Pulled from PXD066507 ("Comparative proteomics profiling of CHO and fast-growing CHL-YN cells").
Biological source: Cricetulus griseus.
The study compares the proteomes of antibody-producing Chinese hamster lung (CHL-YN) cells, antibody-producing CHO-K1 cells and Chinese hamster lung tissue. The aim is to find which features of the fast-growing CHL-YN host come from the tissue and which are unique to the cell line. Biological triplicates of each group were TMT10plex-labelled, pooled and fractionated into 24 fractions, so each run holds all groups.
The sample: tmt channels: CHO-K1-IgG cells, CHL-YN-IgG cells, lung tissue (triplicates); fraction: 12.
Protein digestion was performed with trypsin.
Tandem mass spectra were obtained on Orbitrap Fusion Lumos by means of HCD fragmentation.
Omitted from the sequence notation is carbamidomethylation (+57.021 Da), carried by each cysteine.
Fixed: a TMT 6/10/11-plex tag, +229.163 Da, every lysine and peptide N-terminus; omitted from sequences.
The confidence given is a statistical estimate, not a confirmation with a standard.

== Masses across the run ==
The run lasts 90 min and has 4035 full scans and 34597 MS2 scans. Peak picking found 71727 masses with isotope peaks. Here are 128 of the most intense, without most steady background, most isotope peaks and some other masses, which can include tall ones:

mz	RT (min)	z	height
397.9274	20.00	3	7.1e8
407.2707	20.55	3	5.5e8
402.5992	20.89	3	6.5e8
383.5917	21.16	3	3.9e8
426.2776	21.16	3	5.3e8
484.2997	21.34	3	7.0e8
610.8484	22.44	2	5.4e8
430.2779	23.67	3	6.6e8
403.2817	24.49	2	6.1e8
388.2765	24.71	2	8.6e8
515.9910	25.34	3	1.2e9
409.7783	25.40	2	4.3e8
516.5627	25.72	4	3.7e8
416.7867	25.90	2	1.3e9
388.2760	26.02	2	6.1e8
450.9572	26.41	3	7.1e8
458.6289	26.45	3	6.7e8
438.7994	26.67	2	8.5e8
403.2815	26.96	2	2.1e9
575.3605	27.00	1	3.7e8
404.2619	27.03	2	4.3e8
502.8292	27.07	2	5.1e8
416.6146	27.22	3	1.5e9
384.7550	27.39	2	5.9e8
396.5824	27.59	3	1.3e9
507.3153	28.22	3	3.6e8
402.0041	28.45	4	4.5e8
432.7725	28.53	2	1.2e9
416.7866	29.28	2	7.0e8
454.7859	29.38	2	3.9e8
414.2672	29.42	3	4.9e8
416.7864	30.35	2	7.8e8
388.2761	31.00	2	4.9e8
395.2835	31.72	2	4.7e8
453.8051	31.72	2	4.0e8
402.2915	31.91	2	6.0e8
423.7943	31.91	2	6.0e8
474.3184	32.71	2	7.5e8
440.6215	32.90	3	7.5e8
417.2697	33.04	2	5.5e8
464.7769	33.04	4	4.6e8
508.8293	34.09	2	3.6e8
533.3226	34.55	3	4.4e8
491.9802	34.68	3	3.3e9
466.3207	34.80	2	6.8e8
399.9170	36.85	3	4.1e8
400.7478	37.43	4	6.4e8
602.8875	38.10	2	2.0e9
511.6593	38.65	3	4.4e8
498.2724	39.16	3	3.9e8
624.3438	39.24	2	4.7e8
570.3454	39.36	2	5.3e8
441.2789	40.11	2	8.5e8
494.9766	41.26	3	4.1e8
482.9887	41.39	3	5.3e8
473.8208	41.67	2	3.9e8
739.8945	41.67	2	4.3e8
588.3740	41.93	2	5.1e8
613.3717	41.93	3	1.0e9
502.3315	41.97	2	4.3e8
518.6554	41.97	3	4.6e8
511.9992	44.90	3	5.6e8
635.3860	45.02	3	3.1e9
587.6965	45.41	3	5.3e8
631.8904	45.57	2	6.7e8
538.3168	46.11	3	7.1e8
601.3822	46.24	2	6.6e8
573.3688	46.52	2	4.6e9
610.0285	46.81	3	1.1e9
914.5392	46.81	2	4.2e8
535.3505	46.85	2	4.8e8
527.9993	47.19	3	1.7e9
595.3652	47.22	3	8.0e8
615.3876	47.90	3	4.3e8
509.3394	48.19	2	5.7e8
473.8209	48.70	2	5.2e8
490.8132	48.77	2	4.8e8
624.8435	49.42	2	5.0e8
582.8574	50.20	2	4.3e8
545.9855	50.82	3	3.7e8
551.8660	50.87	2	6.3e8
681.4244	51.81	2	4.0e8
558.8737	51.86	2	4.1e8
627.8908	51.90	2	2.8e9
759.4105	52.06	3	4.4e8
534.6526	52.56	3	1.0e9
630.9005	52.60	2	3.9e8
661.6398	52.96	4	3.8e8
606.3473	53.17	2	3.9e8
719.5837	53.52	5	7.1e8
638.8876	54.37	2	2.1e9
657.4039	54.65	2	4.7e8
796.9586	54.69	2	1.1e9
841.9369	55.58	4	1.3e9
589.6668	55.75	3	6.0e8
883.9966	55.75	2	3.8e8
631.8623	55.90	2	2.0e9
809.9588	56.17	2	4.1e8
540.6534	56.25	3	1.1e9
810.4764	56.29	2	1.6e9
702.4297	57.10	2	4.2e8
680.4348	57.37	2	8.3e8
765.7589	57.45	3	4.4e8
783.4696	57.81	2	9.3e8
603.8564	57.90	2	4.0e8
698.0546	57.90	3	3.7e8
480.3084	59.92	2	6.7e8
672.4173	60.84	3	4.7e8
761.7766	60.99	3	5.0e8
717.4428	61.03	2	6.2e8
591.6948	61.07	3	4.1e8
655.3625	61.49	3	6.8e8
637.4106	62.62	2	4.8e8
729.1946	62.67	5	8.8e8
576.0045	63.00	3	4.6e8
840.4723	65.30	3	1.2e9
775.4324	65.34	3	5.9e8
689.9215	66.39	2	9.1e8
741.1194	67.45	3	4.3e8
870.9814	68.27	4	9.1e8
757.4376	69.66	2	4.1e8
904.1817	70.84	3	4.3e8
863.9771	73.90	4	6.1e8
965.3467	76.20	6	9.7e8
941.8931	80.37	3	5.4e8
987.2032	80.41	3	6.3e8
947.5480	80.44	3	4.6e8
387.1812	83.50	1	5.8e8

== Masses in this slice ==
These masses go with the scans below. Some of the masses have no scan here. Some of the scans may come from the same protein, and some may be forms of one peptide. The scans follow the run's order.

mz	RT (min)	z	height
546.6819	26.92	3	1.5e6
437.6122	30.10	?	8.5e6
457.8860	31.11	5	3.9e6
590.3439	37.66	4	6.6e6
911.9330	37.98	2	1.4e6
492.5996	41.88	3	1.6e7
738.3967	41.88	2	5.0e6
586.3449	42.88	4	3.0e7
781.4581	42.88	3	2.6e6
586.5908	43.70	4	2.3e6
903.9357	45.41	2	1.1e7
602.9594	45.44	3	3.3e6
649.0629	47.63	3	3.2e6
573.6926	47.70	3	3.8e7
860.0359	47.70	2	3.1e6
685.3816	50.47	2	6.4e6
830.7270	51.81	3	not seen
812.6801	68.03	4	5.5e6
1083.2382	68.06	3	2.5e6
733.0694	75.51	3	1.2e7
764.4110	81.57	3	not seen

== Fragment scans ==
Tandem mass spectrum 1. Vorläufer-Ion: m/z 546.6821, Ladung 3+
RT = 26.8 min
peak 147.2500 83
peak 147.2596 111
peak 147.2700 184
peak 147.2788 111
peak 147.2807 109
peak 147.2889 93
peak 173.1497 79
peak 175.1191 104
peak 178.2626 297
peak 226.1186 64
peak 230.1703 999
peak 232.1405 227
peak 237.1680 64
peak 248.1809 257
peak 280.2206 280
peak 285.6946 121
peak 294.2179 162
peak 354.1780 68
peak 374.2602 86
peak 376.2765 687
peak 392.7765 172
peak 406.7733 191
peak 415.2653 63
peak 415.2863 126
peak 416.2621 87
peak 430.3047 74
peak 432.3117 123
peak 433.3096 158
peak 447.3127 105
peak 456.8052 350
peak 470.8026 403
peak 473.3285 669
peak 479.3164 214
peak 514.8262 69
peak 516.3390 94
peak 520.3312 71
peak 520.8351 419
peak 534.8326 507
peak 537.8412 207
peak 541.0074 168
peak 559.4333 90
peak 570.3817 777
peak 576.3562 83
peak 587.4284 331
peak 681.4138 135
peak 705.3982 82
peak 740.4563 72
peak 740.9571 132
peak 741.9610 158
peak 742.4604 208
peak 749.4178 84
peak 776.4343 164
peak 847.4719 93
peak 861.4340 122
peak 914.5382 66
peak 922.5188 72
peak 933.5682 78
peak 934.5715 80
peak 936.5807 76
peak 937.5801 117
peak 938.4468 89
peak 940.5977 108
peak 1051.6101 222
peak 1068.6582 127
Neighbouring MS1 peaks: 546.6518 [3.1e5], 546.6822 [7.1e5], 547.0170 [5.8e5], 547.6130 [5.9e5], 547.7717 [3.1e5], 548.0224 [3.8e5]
Possible identities:
* KPQQQPPK (confidence 99%)
Assigned peaks: 230.17 whole tag | 237.17 y2++ | 285.69 y3++ | 294.22 b1++ | 354.18 int PQQ | 376.28 y1 | 406.77 b3++ | 470.80 b4++ | 473.33 y2 | 534.83 b5++ | 541.01 precursor-NH3+++ | 559.43 a1 | 570.38 y3 | 587.43 b1 | 681.41 y4-NH3 | 940.60 b4 | 1051.61 y7 | 1068.66 b5

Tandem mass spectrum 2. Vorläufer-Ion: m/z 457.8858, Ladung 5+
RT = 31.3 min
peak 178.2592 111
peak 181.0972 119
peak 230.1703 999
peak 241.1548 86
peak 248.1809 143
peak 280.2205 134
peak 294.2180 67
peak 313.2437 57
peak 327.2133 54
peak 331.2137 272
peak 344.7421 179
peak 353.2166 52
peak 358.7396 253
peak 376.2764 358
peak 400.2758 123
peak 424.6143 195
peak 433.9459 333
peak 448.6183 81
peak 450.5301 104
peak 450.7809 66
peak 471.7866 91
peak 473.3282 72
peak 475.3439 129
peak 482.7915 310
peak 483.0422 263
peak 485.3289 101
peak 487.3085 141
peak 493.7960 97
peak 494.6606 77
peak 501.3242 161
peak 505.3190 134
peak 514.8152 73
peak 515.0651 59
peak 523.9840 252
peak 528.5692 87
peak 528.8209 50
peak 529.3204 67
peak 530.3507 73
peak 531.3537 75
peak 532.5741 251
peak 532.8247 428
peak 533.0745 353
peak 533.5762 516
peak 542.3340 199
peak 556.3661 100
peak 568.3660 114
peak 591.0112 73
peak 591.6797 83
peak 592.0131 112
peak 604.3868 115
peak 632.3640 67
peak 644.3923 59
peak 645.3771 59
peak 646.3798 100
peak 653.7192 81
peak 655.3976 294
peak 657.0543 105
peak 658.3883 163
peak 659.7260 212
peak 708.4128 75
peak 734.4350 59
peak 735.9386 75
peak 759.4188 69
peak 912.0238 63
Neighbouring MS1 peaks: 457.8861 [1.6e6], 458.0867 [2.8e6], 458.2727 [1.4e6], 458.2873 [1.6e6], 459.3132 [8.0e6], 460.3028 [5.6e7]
Possible identities:
* KEPEKPIDREK (confidence 99%)
Assigned peaks: 230.17 whole tag | 294.22 b1++ | 331.21 y3++ | 358.74 b2++ | 376.28 y1 | 433.95 b5+++ | 448.62 y7+++ | 471.79 b4++ | 487.31 y2-H2O | 493.80 y6++ | 505.32 y2 | 523.98 y9+++ | 542.33 b8+++ | 644.39 y3-NH3 | 759.42 y4-NH3

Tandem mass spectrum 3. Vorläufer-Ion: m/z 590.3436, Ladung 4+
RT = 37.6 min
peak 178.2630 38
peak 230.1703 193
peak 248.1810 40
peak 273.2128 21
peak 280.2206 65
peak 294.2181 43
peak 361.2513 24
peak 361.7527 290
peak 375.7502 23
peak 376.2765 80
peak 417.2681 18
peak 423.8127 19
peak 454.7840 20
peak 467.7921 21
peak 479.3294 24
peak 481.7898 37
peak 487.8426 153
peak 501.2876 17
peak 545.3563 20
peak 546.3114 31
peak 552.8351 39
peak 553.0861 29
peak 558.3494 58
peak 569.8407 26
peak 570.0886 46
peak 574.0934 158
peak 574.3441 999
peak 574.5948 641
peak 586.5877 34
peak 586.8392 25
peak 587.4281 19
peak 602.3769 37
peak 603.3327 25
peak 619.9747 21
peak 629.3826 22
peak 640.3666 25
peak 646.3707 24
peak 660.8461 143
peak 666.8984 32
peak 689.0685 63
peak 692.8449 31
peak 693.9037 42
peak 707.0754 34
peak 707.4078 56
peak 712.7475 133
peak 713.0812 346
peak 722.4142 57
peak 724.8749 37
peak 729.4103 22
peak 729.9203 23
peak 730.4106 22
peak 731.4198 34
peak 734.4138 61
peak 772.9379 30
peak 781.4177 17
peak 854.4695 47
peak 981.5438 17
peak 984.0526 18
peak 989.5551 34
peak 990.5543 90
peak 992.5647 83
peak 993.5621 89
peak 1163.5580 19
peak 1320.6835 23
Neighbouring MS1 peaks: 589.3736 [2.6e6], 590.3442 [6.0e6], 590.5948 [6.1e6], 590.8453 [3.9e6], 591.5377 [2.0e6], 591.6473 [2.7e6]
Possible identities:
* KYM[+15.9949]EENDQLKK (confidence 90%)
Assigned peaks: 230.17 whole tag | 294.22 b1++ | 375.75 b2++ | 376.28 y1 | 423.81 y3++ | 479.33 y4-NH3++ | 487.84 y4++ | 545.36 y5++ | 574.34 precursor-CH4SO++++ | 574.59 precursor-CH4SO++++ M+1 | 587.43 b1 | 602.38 y6++ | 666.90 y7++ | 692.84 b7++ | 722.41 y8-H2O++ | 731.42 y8++ | 1320.68 b7-CH4SO

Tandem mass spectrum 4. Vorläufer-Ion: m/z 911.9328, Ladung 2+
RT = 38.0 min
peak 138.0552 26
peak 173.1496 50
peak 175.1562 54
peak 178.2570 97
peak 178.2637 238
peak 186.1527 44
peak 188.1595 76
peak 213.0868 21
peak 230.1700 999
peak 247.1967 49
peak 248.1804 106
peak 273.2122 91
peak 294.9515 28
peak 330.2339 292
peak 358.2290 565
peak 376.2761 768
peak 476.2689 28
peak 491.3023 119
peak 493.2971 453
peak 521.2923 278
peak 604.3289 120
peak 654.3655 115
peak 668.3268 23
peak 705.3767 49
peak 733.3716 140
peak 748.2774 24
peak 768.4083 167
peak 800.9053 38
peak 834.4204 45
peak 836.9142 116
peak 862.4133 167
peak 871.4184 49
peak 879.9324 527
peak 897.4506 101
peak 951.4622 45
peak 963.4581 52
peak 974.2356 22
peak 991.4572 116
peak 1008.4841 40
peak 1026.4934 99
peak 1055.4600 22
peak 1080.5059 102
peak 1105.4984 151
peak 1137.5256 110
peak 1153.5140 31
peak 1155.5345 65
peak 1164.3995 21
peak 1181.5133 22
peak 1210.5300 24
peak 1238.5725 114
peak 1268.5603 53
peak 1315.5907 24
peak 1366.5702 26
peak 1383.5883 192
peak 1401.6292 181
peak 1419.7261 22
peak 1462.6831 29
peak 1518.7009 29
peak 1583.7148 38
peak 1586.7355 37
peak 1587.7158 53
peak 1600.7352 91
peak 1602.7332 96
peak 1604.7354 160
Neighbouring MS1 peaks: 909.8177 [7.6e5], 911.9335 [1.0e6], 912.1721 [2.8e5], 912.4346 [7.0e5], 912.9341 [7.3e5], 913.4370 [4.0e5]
Possible identities:
* QYM[+15.9949]EEENYDK (confidence 99%)
Assigned peaks: 230.17 whole tag | 330.23 a1 | 358.23 b1 | 376.28 y1 | 491.30 y2 | 493.30 a2 | 521.29 b2 | 604.33 b3-CH4SO | 654.37 y3 | 668.33 b3 | 733.37 b4-CH4SO | 768.41 y4 | 862.41 b5-CH4SO | 879.93 precursor-CH4SO++ | 897.45 y5 | 991.46 b6-CH4SO | 1008.48 y6-H2O | 1026.49 y6 | 1055.46 b6 | 1105.50 b7-CH4SO | 1137.53 y7-H2O | 1155.53 y7 | 1238.57 y8-CH4SO | 1268.56 b8-CH4SO | 1383.59 b9-CH4SO | 1401.63 y9-CH4SO

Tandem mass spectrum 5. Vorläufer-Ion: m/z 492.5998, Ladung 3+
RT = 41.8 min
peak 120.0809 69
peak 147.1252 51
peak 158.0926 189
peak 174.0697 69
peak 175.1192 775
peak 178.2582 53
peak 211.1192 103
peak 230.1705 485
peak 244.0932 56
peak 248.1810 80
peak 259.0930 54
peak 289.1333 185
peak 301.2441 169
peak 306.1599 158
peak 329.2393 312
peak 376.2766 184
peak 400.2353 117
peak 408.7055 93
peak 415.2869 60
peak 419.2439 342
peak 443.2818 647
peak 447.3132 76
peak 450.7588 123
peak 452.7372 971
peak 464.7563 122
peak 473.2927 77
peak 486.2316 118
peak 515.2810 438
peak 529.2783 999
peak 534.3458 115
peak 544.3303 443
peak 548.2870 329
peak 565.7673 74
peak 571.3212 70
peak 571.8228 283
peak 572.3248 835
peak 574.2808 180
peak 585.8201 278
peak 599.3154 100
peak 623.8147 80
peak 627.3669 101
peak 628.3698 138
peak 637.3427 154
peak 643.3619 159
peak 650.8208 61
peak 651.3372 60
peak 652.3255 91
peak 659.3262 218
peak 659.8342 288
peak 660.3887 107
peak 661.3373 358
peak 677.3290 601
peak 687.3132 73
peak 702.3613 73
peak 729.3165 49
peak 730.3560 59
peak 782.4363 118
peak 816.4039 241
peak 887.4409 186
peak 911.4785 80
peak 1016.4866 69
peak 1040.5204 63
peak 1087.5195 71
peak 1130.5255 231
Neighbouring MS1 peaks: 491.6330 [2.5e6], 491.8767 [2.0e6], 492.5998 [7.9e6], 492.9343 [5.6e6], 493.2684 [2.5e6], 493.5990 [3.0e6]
Possible identities:
* VNEAREELMR (confidence 99%)
Assigned peaks: 158.09 y1-NH3 | 175.12 y1 | 230.17 whole tag | 244.09 int NE | 259.09 int EE | 289.13 y2-NH3 | 301.24 a1 | 306.16 y2 | 329.24 b1 | 400.24 b5++ | 408.71 y6-NH3++ | 415.29 a2 | 419.24 y3 | 443.28 b2 | 452.74 y7++ | 464.76 b6++ | 486.23 int EARE | 529.28 b7++ | 544.33 a3 | 548.29 y4 | 565.77 y9-NH3++ | 572.32 b3 | 574.28 y9++ | 585.82 b8++ | 643.36 b4 | 651.34 b9++ | 677.33 y5 | 782.44 b5-NH3 | 816.40 y6-NH3 | 887.44 y7-NH3 | 911.48 b6-NH3 | 1016.49 y8-NH3 | 1040.52 b7-NH3 | 1130.53 y9-NH3

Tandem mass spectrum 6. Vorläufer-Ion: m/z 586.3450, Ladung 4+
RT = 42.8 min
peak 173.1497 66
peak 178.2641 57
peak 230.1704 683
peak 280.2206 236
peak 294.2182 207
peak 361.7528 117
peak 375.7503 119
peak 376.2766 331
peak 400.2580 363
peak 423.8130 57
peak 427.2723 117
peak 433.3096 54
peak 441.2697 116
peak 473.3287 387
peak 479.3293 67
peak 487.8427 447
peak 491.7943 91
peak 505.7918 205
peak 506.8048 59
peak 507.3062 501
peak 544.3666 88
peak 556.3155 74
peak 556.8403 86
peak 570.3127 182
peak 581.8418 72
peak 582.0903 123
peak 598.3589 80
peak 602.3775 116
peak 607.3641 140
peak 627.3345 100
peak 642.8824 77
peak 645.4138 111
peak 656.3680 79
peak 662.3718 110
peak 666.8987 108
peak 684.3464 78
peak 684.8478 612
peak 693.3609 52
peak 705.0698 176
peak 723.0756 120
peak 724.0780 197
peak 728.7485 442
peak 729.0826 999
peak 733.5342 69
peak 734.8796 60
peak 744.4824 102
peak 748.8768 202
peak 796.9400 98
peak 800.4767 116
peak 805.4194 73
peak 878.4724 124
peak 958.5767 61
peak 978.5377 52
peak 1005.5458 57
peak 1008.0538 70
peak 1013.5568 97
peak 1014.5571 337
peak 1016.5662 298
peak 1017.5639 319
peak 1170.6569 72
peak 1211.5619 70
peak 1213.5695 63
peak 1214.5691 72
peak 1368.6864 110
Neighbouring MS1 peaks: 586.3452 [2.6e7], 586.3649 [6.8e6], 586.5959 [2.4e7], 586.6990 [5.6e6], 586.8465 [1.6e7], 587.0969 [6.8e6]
Relative to scan 3, the neutral mass is about 15.99 Da lighter. Recurring here: that scan's b1++, b2++, y1, y3++, y4++, y6++ and y7++. Shifted by that mass, divided by the ion's charge: scan 3's b7++ to 684.85.
Possible identities:
* KYMEENDQLKK (confidence 99%)
Assigned peaks: 230.17 whole tag | 294.22 b1++ | 375.75 b2++ | 376.28 y1 | 423.81 y3++ | 441.27 b3++ | 479.33 y4-NH3++ | 487.84 y4++ | 505.79 b4++ | 570.31 b5++ | 581.84 precursor-H2O++++ | 582.09 precursor-NH3++++ | 602.38 y6++ | 627.33 b6++ | 656.37 b10+++ | 666.90 y7++ | 684.85 b7++ | 733.53 y2 | 748.88 b8++ | 796.94 y9++ | 805.42 b9++ | 878.47 y10++ | 1368.69 b7
Probable co-eluting peptide: KPDVDVTAPK, charge 3, m/z 586.36; its peaks: 473.33 y2 | 544.37 y3 | 645.41 y4 | 744.48 y5 | 958.58 y7 | 1170.66 y9

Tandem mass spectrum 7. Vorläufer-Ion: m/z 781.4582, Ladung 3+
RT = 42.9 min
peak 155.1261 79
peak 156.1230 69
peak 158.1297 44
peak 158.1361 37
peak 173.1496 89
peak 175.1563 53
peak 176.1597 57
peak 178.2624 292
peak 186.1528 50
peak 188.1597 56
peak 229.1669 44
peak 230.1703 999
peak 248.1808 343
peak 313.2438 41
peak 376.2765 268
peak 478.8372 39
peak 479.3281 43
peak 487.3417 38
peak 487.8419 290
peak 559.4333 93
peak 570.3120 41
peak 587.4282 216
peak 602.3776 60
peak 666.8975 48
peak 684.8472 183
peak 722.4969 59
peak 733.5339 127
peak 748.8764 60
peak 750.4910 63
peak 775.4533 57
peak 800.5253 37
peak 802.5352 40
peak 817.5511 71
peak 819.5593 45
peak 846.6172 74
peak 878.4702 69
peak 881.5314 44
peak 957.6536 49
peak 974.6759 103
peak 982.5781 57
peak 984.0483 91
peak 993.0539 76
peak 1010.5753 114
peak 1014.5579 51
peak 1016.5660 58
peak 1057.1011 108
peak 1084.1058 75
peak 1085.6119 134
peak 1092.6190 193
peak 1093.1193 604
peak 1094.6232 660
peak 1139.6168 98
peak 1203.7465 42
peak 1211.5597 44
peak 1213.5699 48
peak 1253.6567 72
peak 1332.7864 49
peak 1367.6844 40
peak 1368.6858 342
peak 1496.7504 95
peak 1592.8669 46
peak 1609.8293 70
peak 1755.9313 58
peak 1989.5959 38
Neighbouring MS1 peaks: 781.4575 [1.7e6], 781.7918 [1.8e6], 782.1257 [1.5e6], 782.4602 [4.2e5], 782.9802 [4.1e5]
The same neutral mass as scan 6, in a different charge state and at about the same time. Shared peaks include scan 6's b7++, b8++, y1, y2, y4++, y6++, y7++ and y10++.
Possible identities:
* KYMEENDQLKK (confidence 99%)
Assigned peaks: 230.17 whole tag | 376.28 y1 | 479.33 y4-NH3++ | 487.84 y4++ | 559.43 a1 | 570.31 b5++ | 587.43 b1 | 602.38 y6++ | 666.90 y7++ | 684.85 b7++ | 722.50 a2 | 733.53 y2 | 748.88 b8++ | 750.49 b2 | 775.45 precursor-H2O+++ | 846.62 y3 | 878.47 y10++ | 881.53 b3 | 957.65 y4-NH3 | 974.68 y4 | 982.58 a4 | 984.05 b10++ | 1010.58 b4 | 1139.62 b5 | 1203.75 y6 | 1253.66 b6 | 1332.79 y7 | 1368.69 b7 | 1496.75 b8 | 1592.87 y9 | 1609.83 b9 | 1755.93 y10

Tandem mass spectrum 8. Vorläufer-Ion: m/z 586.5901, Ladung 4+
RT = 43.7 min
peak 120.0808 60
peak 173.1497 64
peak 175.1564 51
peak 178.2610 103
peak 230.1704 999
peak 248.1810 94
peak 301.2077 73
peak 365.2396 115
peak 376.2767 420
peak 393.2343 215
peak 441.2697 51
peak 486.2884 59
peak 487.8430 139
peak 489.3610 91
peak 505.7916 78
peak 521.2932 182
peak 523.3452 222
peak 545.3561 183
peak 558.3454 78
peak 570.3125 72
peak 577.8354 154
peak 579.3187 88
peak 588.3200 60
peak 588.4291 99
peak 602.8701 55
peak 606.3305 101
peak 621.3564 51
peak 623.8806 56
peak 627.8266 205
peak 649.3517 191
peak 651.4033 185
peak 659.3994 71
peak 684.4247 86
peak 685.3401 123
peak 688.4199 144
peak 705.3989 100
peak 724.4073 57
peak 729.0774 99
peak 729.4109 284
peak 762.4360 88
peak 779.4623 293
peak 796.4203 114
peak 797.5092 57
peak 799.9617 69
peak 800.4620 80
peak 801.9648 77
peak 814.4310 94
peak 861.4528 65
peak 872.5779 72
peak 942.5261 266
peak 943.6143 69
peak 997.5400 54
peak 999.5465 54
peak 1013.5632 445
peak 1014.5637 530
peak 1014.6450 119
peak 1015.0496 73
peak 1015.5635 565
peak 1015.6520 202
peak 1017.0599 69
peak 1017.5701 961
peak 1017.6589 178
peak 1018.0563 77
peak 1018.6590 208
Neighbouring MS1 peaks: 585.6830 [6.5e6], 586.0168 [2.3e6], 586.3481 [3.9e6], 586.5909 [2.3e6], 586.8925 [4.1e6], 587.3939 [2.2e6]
Relative to scan 7, this peptide measures about 0.98 Da heavier. Shared peaks include that scan's b5++, y1 and y4++. Moved by the same mass, divided by the ion's charge: that scan's b7++ to 685.34, y6++ to 602.87.
Possible identities:
* KYMEEN[+0.9840]DQLKK (confidence 75%)
* other (confidence 25%)
Assigned peaks: 230.17 whole tag | 376.28 y1 | 441.27 b3++ | 487.84 y4++ | 505.79 b4++ | 545.36 y5++ | 570.31 b5++ | 602.87 y6++ | 627.83 b6++ | 685.34 b7++

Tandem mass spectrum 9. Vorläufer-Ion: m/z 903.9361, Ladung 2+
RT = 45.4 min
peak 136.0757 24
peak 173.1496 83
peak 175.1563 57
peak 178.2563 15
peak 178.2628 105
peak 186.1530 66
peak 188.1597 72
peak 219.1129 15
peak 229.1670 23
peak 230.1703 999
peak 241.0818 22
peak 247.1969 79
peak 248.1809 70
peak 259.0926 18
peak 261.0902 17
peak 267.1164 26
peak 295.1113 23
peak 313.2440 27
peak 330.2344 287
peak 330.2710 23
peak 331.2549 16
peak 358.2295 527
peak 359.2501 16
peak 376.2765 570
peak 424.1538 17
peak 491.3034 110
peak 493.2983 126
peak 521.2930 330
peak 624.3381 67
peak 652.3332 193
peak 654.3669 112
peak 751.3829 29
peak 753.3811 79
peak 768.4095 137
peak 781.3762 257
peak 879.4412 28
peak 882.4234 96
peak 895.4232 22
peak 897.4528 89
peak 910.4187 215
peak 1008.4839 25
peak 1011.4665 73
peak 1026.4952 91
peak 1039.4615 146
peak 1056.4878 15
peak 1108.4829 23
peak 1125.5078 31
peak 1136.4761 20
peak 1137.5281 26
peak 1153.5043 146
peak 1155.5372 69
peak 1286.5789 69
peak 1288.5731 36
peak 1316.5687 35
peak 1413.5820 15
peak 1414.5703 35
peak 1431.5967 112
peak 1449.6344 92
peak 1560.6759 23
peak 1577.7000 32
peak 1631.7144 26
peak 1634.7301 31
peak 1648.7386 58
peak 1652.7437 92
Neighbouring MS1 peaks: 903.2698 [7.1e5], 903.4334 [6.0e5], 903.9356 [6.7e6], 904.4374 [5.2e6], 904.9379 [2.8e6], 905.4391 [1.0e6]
Against scan 4, this peptide measures about 15.99 Da lighter. Recurring here: scan 4's b2, y1, y2, y3, y4, y5, y6 and y7. Moved by the same mass: scan 4's b3 to 652.33, b6 to 1039.46.
Possible identities:
* QYMEEENYDK (confidence 99%)
Assigned peaks: 136.08 Imm-Y | 230.17 whole tag | 241.08 int EE-H2O | 259.09 int EE | 261.09 int ME | 267.12 int YM-CO | 295.11 int YM | 330.23 a1 | 358.23 b1 | 359.25 y1-NH3 | 376.28 y1 | 424.15 int YME | 491.30 y2 | 493.30 a2 | 521.29 b2 | 624.34 a3 | 652.33 b3 | 654.37 y3 | 751.38 y4-NH3 | 753.38 a4 | 768.41 y4 | 781.38 b4 | 879.44 y5-H2O | 882.42 a5 | 895.42 precursor-NH3++ | 897.45 y5 | 910.42 b5 | 1008.48 y6-H2O | 1011.47 a6 | 1026.50 y6 | 1039.46 b6 | 1125.51 a7 | 1136.48 b7-NH3 | 1137.53 y7-H2O | 1153.50 b7 | 1155.54 y7 | 1286.58 y8 | 1288.57 a8 | 1316.57 b8 | 1413.58 b9-H2O | 1414.57 b9-NH3 | 1431.60 b9 | 1449.63 y9

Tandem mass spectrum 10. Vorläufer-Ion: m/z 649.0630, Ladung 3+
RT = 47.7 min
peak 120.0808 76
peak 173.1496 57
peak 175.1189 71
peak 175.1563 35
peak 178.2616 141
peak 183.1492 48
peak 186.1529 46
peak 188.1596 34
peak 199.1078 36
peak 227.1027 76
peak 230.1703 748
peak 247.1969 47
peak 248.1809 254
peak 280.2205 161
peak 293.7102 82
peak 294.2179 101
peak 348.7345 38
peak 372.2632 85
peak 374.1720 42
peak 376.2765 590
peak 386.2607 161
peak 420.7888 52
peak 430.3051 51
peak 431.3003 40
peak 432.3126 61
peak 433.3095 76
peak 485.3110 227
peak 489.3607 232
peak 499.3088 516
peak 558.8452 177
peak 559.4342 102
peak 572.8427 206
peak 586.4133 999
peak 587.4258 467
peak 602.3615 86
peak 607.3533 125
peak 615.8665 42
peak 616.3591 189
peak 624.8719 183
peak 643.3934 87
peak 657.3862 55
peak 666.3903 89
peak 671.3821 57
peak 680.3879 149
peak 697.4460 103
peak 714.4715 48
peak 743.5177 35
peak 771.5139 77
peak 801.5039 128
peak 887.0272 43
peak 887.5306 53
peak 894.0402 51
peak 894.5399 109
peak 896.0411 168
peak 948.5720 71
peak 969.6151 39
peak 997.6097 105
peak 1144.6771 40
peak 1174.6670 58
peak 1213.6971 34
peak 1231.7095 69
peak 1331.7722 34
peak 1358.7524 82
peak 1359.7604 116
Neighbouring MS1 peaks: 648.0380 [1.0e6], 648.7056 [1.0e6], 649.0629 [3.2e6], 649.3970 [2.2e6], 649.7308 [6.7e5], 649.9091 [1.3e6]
Possible identities:
* KPSPEFSQPLK (confidence 99%)
Assigned peaks: 120.08 Imm-F | 199.11 int PE-CO | 227.10 int PE | 230.17 whole tag | 293.71 y3++ | 294.22 b1++ | 374.17 int PEF | 376.28 y1 | 386.26 b3++ | 489.36 y2 | 499.31 b5++ | 559.43 a1 | 572.84 b6++ | 586.41 y3 | 587.43 b1 | 607.35 b7-H2O++ | 616.36 b7++ | 643.39 precursor-NH3+++ | 671.38 b8-H2O++ | 680.39 b8++ | 697.45 y4-NH3 | 714.47 y4 | 743.52 a3 | 771.51 b3 | 801.50 y5 | 948.57 y6 | 969.62 a5 | 997.61 b5 | 1144.68 b6 | 1174.67 y8 | 1213.70 b7-H2O | 1231.71 b7 | 1331.77 a8 | 1358.75 y10 | 1359.76 b8

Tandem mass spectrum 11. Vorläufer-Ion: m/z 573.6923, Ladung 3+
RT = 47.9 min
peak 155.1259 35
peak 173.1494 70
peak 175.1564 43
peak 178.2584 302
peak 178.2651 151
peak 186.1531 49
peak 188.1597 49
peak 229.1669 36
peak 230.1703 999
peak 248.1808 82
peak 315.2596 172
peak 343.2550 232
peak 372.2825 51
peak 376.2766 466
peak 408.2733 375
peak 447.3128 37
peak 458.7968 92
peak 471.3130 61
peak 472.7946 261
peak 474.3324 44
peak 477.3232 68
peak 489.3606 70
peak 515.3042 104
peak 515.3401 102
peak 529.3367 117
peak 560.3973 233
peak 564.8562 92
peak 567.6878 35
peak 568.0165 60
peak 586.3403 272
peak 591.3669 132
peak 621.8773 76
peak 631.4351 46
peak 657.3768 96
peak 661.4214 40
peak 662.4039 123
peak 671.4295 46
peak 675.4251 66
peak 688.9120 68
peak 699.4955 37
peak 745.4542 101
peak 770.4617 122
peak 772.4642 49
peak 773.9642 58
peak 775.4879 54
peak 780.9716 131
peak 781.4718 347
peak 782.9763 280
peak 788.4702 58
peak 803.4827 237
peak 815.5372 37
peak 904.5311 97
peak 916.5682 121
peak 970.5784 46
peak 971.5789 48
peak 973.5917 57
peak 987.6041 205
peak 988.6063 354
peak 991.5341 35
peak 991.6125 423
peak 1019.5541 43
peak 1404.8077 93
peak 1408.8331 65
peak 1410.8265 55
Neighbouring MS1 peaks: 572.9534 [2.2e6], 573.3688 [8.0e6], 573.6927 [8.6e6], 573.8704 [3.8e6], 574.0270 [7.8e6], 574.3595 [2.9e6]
Possible identities:
* LKDELANTK (confidence 99%)
Assigned peaks: 230.17 whole tag | 315.26 a1 | 343.26 b1 | 376.28 y1 | 408.27 b3++ | 472.79 b4++ | 477.32 y2 | 529.34 b5++ | 564.86 b6++ | 567.69 precursor-H2O+++ | 568.02 precursor-NH3+++ | 591.37 y3 | 621.88 b7++ | 662.40 y4 | 688.91 y8++ | 775.49 y5 | 815.54 b3 | 904.53 y6 | 1019.55 y7

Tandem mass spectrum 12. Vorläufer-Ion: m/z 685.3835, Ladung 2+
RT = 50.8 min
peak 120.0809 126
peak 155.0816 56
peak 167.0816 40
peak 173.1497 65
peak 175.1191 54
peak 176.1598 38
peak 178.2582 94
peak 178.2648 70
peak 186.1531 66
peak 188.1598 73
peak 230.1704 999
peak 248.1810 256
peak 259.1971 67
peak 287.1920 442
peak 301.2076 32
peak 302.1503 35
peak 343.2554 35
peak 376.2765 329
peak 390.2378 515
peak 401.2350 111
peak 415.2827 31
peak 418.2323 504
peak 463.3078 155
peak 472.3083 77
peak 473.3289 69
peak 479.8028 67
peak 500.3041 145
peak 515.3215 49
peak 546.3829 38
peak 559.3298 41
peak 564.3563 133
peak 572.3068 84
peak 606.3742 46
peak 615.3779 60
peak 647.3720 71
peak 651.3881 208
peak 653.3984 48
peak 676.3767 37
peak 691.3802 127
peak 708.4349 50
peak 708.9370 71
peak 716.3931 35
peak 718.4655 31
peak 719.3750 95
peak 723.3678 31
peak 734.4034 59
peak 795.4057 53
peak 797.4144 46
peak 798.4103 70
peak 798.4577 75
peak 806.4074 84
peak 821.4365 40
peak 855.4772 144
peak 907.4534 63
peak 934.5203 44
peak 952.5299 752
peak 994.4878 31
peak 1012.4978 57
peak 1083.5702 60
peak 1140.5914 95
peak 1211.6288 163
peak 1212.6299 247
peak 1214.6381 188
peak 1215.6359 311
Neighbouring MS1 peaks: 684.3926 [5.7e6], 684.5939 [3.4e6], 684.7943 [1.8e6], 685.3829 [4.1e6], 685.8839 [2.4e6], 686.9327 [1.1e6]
Possible identities:
* GMPGFSTSK (confidence 99%)
Assigned peaks: 120.08 Imm-F | 155.08 int PG | 230.17 whole tag | 259.20 a1 | 287.19 b1 | 302.15 int PGF | 376.28 y1 | 390.24 a2 | 418.23 b2 | 463.31 y2 | 564.36 y3 | 572.31 b4 | 651.39 y4 | 676.38 precursor-H2O++ | 691.38 a5 | 719.38 b5 | 798.46 y5 | 806.41 b6 | 855.48 y6 | 907.45 b7 | 934.52 y7-H2O | 952.53 y7 | 994.49 b8 | 1083.57 y8
Probable co-eluting peptide: GNVFSSPSASGTPNKETAGLK, charge 4, m/z 684.88; its peaks: 401.24 b2 | 500.30 b3 | 546.38 y3 | 647.37 b4 | 718.47 y5 | 734.40 b5 | 821.44 b6

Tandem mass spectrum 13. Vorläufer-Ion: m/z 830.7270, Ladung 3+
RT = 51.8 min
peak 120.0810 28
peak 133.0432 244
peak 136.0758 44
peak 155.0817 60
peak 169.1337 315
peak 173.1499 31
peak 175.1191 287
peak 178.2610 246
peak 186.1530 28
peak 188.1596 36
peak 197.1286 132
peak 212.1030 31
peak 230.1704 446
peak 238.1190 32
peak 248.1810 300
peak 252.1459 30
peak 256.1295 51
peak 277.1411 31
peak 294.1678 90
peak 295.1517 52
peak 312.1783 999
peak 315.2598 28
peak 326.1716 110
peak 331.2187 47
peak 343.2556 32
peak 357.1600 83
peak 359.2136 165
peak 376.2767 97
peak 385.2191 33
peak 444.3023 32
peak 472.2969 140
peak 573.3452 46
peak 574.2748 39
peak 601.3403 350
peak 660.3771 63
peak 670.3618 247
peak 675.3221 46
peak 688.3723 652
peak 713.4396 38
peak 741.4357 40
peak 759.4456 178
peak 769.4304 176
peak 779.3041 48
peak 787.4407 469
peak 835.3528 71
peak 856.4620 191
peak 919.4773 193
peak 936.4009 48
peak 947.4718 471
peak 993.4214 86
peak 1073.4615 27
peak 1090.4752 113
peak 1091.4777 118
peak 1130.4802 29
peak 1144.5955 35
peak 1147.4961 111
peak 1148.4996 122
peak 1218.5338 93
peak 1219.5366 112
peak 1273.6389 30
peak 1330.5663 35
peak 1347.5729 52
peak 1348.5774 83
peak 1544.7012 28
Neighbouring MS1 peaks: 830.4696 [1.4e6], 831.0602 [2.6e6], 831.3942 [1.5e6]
Possible identities:
* ELESVCPVEAGPGTCTFDHR (confidence 99%)
Assigned peaks: 120.08 Imm-F | 133.04 Imm-C(cam) | 155.08 int GP | 169.13 int PV-CO | 175.12 y1 | 197.13 int PV | 212.10 int GPG | 230.17 whole tag | 238.12 int PGT-H2O | 256.13 int PGT | 294.17 y2-H2O | 295.15 y2-NH3 | 312.18 y2 | 326.17 int PVE | 331.22 a1 | 357.16 int VCP | 359.21 b1 | 444.30 a2 | 472.30 b2 | 573.35 a3 | 574.27 y4 | 601.34 b3 | 660.38 a4 | 670.36 b4-H2O | 675.32 y5 | 688.37 b4 | 759.45 a5 | 769.43 b5-H2O | 787.44 b5 | 835.35 y6 | 919.48 a6 | 936.40 y7 | 947.47 b6 | 993.42 y8 | 1090.48 y9 | 1091.48 y9 M+1 | 1130.48 y10-NH3 | 1147.50 y10 | 1148.50 y10 M+1 | 1218.53 y11 | 1219.54 y11 M+1 | 1347.57 y12 | 1348.58 y12 M+1

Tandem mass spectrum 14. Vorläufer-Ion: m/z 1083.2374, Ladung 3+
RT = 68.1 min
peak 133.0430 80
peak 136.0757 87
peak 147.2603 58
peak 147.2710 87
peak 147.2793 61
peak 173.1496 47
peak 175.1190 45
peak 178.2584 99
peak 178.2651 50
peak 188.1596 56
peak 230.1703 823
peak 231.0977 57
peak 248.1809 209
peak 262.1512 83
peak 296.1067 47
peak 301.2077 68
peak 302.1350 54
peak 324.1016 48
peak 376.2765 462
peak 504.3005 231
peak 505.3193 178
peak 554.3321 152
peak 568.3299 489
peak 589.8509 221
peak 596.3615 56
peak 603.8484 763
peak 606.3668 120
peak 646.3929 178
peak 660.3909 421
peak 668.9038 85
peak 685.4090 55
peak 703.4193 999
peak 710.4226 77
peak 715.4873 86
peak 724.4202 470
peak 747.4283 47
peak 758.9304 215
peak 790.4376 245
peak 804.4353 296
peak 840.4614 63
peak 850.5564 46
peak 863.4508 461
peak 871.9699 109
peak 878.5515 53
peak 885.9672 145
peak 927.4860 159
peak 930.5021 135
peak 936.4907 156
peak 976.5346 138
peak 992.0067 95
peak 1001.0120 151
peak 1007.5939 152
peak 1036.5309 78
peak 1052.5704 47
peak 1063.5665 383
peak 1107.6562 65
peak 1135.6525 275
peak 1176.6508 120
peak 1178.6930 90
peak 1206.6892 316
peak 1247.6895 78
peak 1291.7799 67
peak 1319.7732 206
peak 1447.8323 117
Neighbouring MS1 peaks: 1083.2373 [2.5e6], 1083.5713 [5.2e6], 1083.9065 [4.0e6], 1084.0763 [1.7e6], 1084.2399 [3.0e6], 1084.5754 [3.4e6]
Possible identities:
* AGKYEQAIQCYTEAISLCPTEK (confidence 99%)
Assigned peaks: 133.04 Imm-C(cam) | 136.08 Imm-Y | 230.17 whole tag | 231.10 int TE | 296.11 int CY-CO | 301.21 b1 | 302.14 int TEA | 324.10 int CY | 376.28 y1 | 504.30 b5++ | 505.32 y2 | 568.33 b6++ | 603.85 b7++ | 606.37 y3 | 660.39 b8++ | 685.41 y4-H2O | 703.42 y4 | 715.49 b3 | 724.42 b9++ | 804.44 b10++ | 850.56 a4 | 863.45 y5 | 878.55 b4 | 885.97 b11++ | 927.49 b12-H2O++ | 936.49 b12++ | 976.53 y6 | 992.01 b13-H2O++ | 1001.01 b13++ | 1007.59 b5 | 1036.53 b14++ | 1063.57 y7 | 1107.66 a6 | 1135.65 b6 | 1176.65 y8 | 1178.69 a7 | 1206.69 b7 | 1247.69 y9 | 1291.78 a8 | 1319.77 b8 | 1447.83 b9

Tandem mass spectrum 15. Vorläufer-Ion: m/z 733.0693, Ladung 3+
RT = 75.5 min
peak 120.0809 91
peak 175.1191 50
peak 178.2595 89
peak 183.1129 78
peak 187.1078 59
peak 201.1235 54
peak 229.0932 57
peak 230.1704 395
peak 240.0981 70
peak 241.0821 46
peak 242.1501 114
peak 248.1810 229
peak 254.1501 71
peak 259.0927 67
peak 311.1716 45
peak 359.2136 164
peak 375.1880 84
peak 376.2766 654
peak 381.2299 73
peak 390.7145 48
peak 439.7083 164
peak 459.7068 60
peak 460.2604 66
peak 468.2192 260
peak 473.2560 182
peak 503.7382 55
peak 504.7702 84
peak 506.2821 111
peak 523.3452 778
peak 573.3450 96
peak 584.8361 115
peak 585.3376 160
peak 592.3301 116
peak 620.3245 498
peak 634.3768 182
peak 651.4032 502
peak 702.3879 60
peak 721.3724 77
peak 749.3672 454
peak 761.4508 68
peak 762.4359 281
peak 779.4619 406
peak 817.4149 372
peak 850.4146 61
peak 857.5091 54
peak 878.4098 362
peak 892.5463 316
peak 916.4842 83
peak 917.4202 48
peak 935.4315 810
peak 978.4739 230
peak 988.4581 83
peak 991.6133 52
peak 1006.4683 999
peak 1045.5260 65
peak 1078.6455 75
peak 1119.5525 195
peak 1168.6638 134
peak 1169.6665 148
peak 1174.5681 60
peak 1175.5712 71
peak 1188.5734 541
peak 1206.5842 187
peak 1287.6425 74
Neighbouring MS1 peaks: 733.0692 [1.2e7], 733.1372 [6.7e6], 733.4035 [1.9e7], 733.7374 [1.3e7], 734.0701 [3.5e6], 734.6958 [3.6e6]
Possible identities:
* EFNEEGALSVLQQFK (confidence 99%)
Assigned peaks: 120.08 Imm-F | 183.11 int LS-H2O | 187.11 int SV | 201.12 int LS | 230.17 whole tag | 241.08 int EE-H2O | 242.15 int LQ | 259.09 int EE | 359.21 b1 | 376.28 y1 | 506.28 b2 | 523.35 y2 | 592.33 a3 | 620.32 b3 | 634.38 y3-NH3 | 651.40 y3 | 721.37 a4 | 749.37 b4 | 761.45 y4-H2O | 762.44 y4-NH3 | 779.46 y4 | 850.41 a5 | 878.41 b5 | 892.55 y5 | 917.42 b6-H2O | 935.43 b6 | 978.47 a7 | 988.46 b7-H2O | 991.61 y6 | 1006.47 b7 | 1078.65 y7 | 1119.55 b8 | 1188.57 b9-H2O | 1206.58 b9 | 1287.64 b10-H2O

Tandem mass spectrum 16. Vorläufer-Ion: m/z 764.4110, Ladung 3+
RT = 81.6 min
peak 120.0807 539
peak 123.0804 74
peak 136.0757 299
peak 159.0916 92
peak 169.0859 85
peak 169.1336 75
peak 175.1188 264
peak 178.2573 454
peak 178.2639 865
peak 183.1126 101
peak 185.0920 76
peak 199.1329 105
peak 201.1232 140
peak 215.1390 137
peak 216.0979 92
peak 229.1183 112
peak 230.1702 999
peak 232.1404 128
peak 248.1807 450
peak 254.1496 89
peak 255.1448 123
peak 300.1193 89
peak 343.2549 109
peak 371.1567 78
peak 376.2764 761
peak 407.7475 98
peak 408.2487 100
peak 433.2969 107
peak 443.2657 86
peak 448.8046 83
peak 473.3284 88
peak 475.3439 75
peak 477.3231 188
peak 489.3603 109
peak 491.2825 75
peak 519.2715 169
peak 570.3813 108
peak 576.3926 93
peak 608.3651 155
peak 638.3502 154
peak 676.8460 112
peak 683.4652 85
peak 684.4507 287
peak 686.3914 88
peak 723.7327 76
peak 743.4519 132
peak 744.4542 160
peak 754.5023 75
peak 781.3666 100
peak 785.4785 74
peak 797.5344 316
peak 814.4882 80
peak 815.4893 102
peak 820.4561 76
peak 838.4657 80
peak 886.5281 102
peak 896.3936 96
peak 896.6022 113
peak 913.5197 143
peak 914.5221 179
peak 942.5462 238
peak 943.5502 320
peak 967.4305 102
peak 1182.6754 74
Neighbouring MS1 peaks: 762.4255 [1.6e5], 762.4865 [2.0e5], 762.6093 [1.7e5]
Possible identities:
* ILLDLVEEAVADFDACIR (confidence 99%)
Assigned peaks: 120.08 Imm-F | 175.12 y1 | 230.17 whole tag | 343.25 b1 | 519.27 y4 | 684.45 b4 | 781.37 y6 | 797.53 b5 | 896.39 y7 | 896.60 b6 | 967.43 y8

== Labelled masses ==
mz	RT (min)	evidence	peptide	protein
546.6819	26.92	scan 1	KPQQQPPK	Tmx1
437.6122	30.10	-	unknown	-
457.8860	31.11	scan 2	KEPEKPIDREK	Sap18
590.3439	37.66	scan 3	KYM[+15.9949]EENDQLKK	Bcap31
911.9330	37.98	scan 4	QYM[+15.9949]EEENYDK	Mitochondrial import receptor subunit TOM70 (A0A8C2L7S6)
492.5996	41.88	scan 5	VNEAREELMR	Arf1
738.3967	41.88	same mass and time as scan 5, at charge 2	VNEAREELMR	Arf1
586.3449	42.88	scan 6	KYMEENDQLKK	Bcap31
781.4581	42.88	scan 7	KYMEENDQLKK	Bcap31
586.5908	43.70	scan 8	KYMEEN[+0.9840]DQLKK (uncertain)	Bcap31, if the peptide is right
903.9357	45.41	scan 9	QYMEEENYDK	Mitochondrial import receptor subunit TOM70 (A0A8C2L7S6)
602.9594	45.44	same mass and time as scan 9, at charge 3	QYMEEENYDK	Mitochondrial import receptor subunit TOM70 (A0A8C2L7S6)
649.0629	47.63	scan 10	KPSPEFSQPLK	Tmx1
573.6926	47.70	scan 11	LKDELANTK	Bcap31
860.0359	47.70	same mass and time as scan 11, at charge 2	LKDELANTK	Bcap31
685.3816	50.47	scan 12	GMPGFSTSK	Ivd
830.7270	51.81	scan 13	ELESVCPVEAGPGTCTFDHR	Pde12
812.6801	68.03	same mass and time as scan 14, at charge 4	AGKYEQAIQCYTEAISLCPTEK	Mitochondrial import receptor subunit TOM70 (A0A8C2L7S6)
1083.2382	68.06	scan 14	AGKYEQAIQCYTEAISLCPTEK	Mitochondrial import receptor subunit TOM70 (A0A8C2L7S6)
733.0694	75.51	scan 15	EFNEEGALSVLQQFK	Hnrnpr
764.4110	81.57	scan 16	ILLDLVEEAVADFDACIR	Mitochondrial import receptor subunit TOM70 (A0A8C2L7S6)

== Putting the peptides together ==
- Scans 1 and 10: 2 peptides of Thioredoxin-related transmembrane protein 1 (Tmx1, G3ILB1). These scans cover residues 213-231 of its 278 residues.
- Scans 3, 6, 7 and 11: 2 peptides of B-cell receptor-associated protein (Bcap31, G3HSX3). These scans cover residues 149-159 and 190-198 of its 245 residues. Scan 8 may belong here too.
- Scans 4, 9, 14 and 16: 3 peptides of Mitochondrial import receptor subunit TOM70 (A0A8C2L7S6). These scans cover residues 132-153, 308-317 and 417-434 of its 624 residues.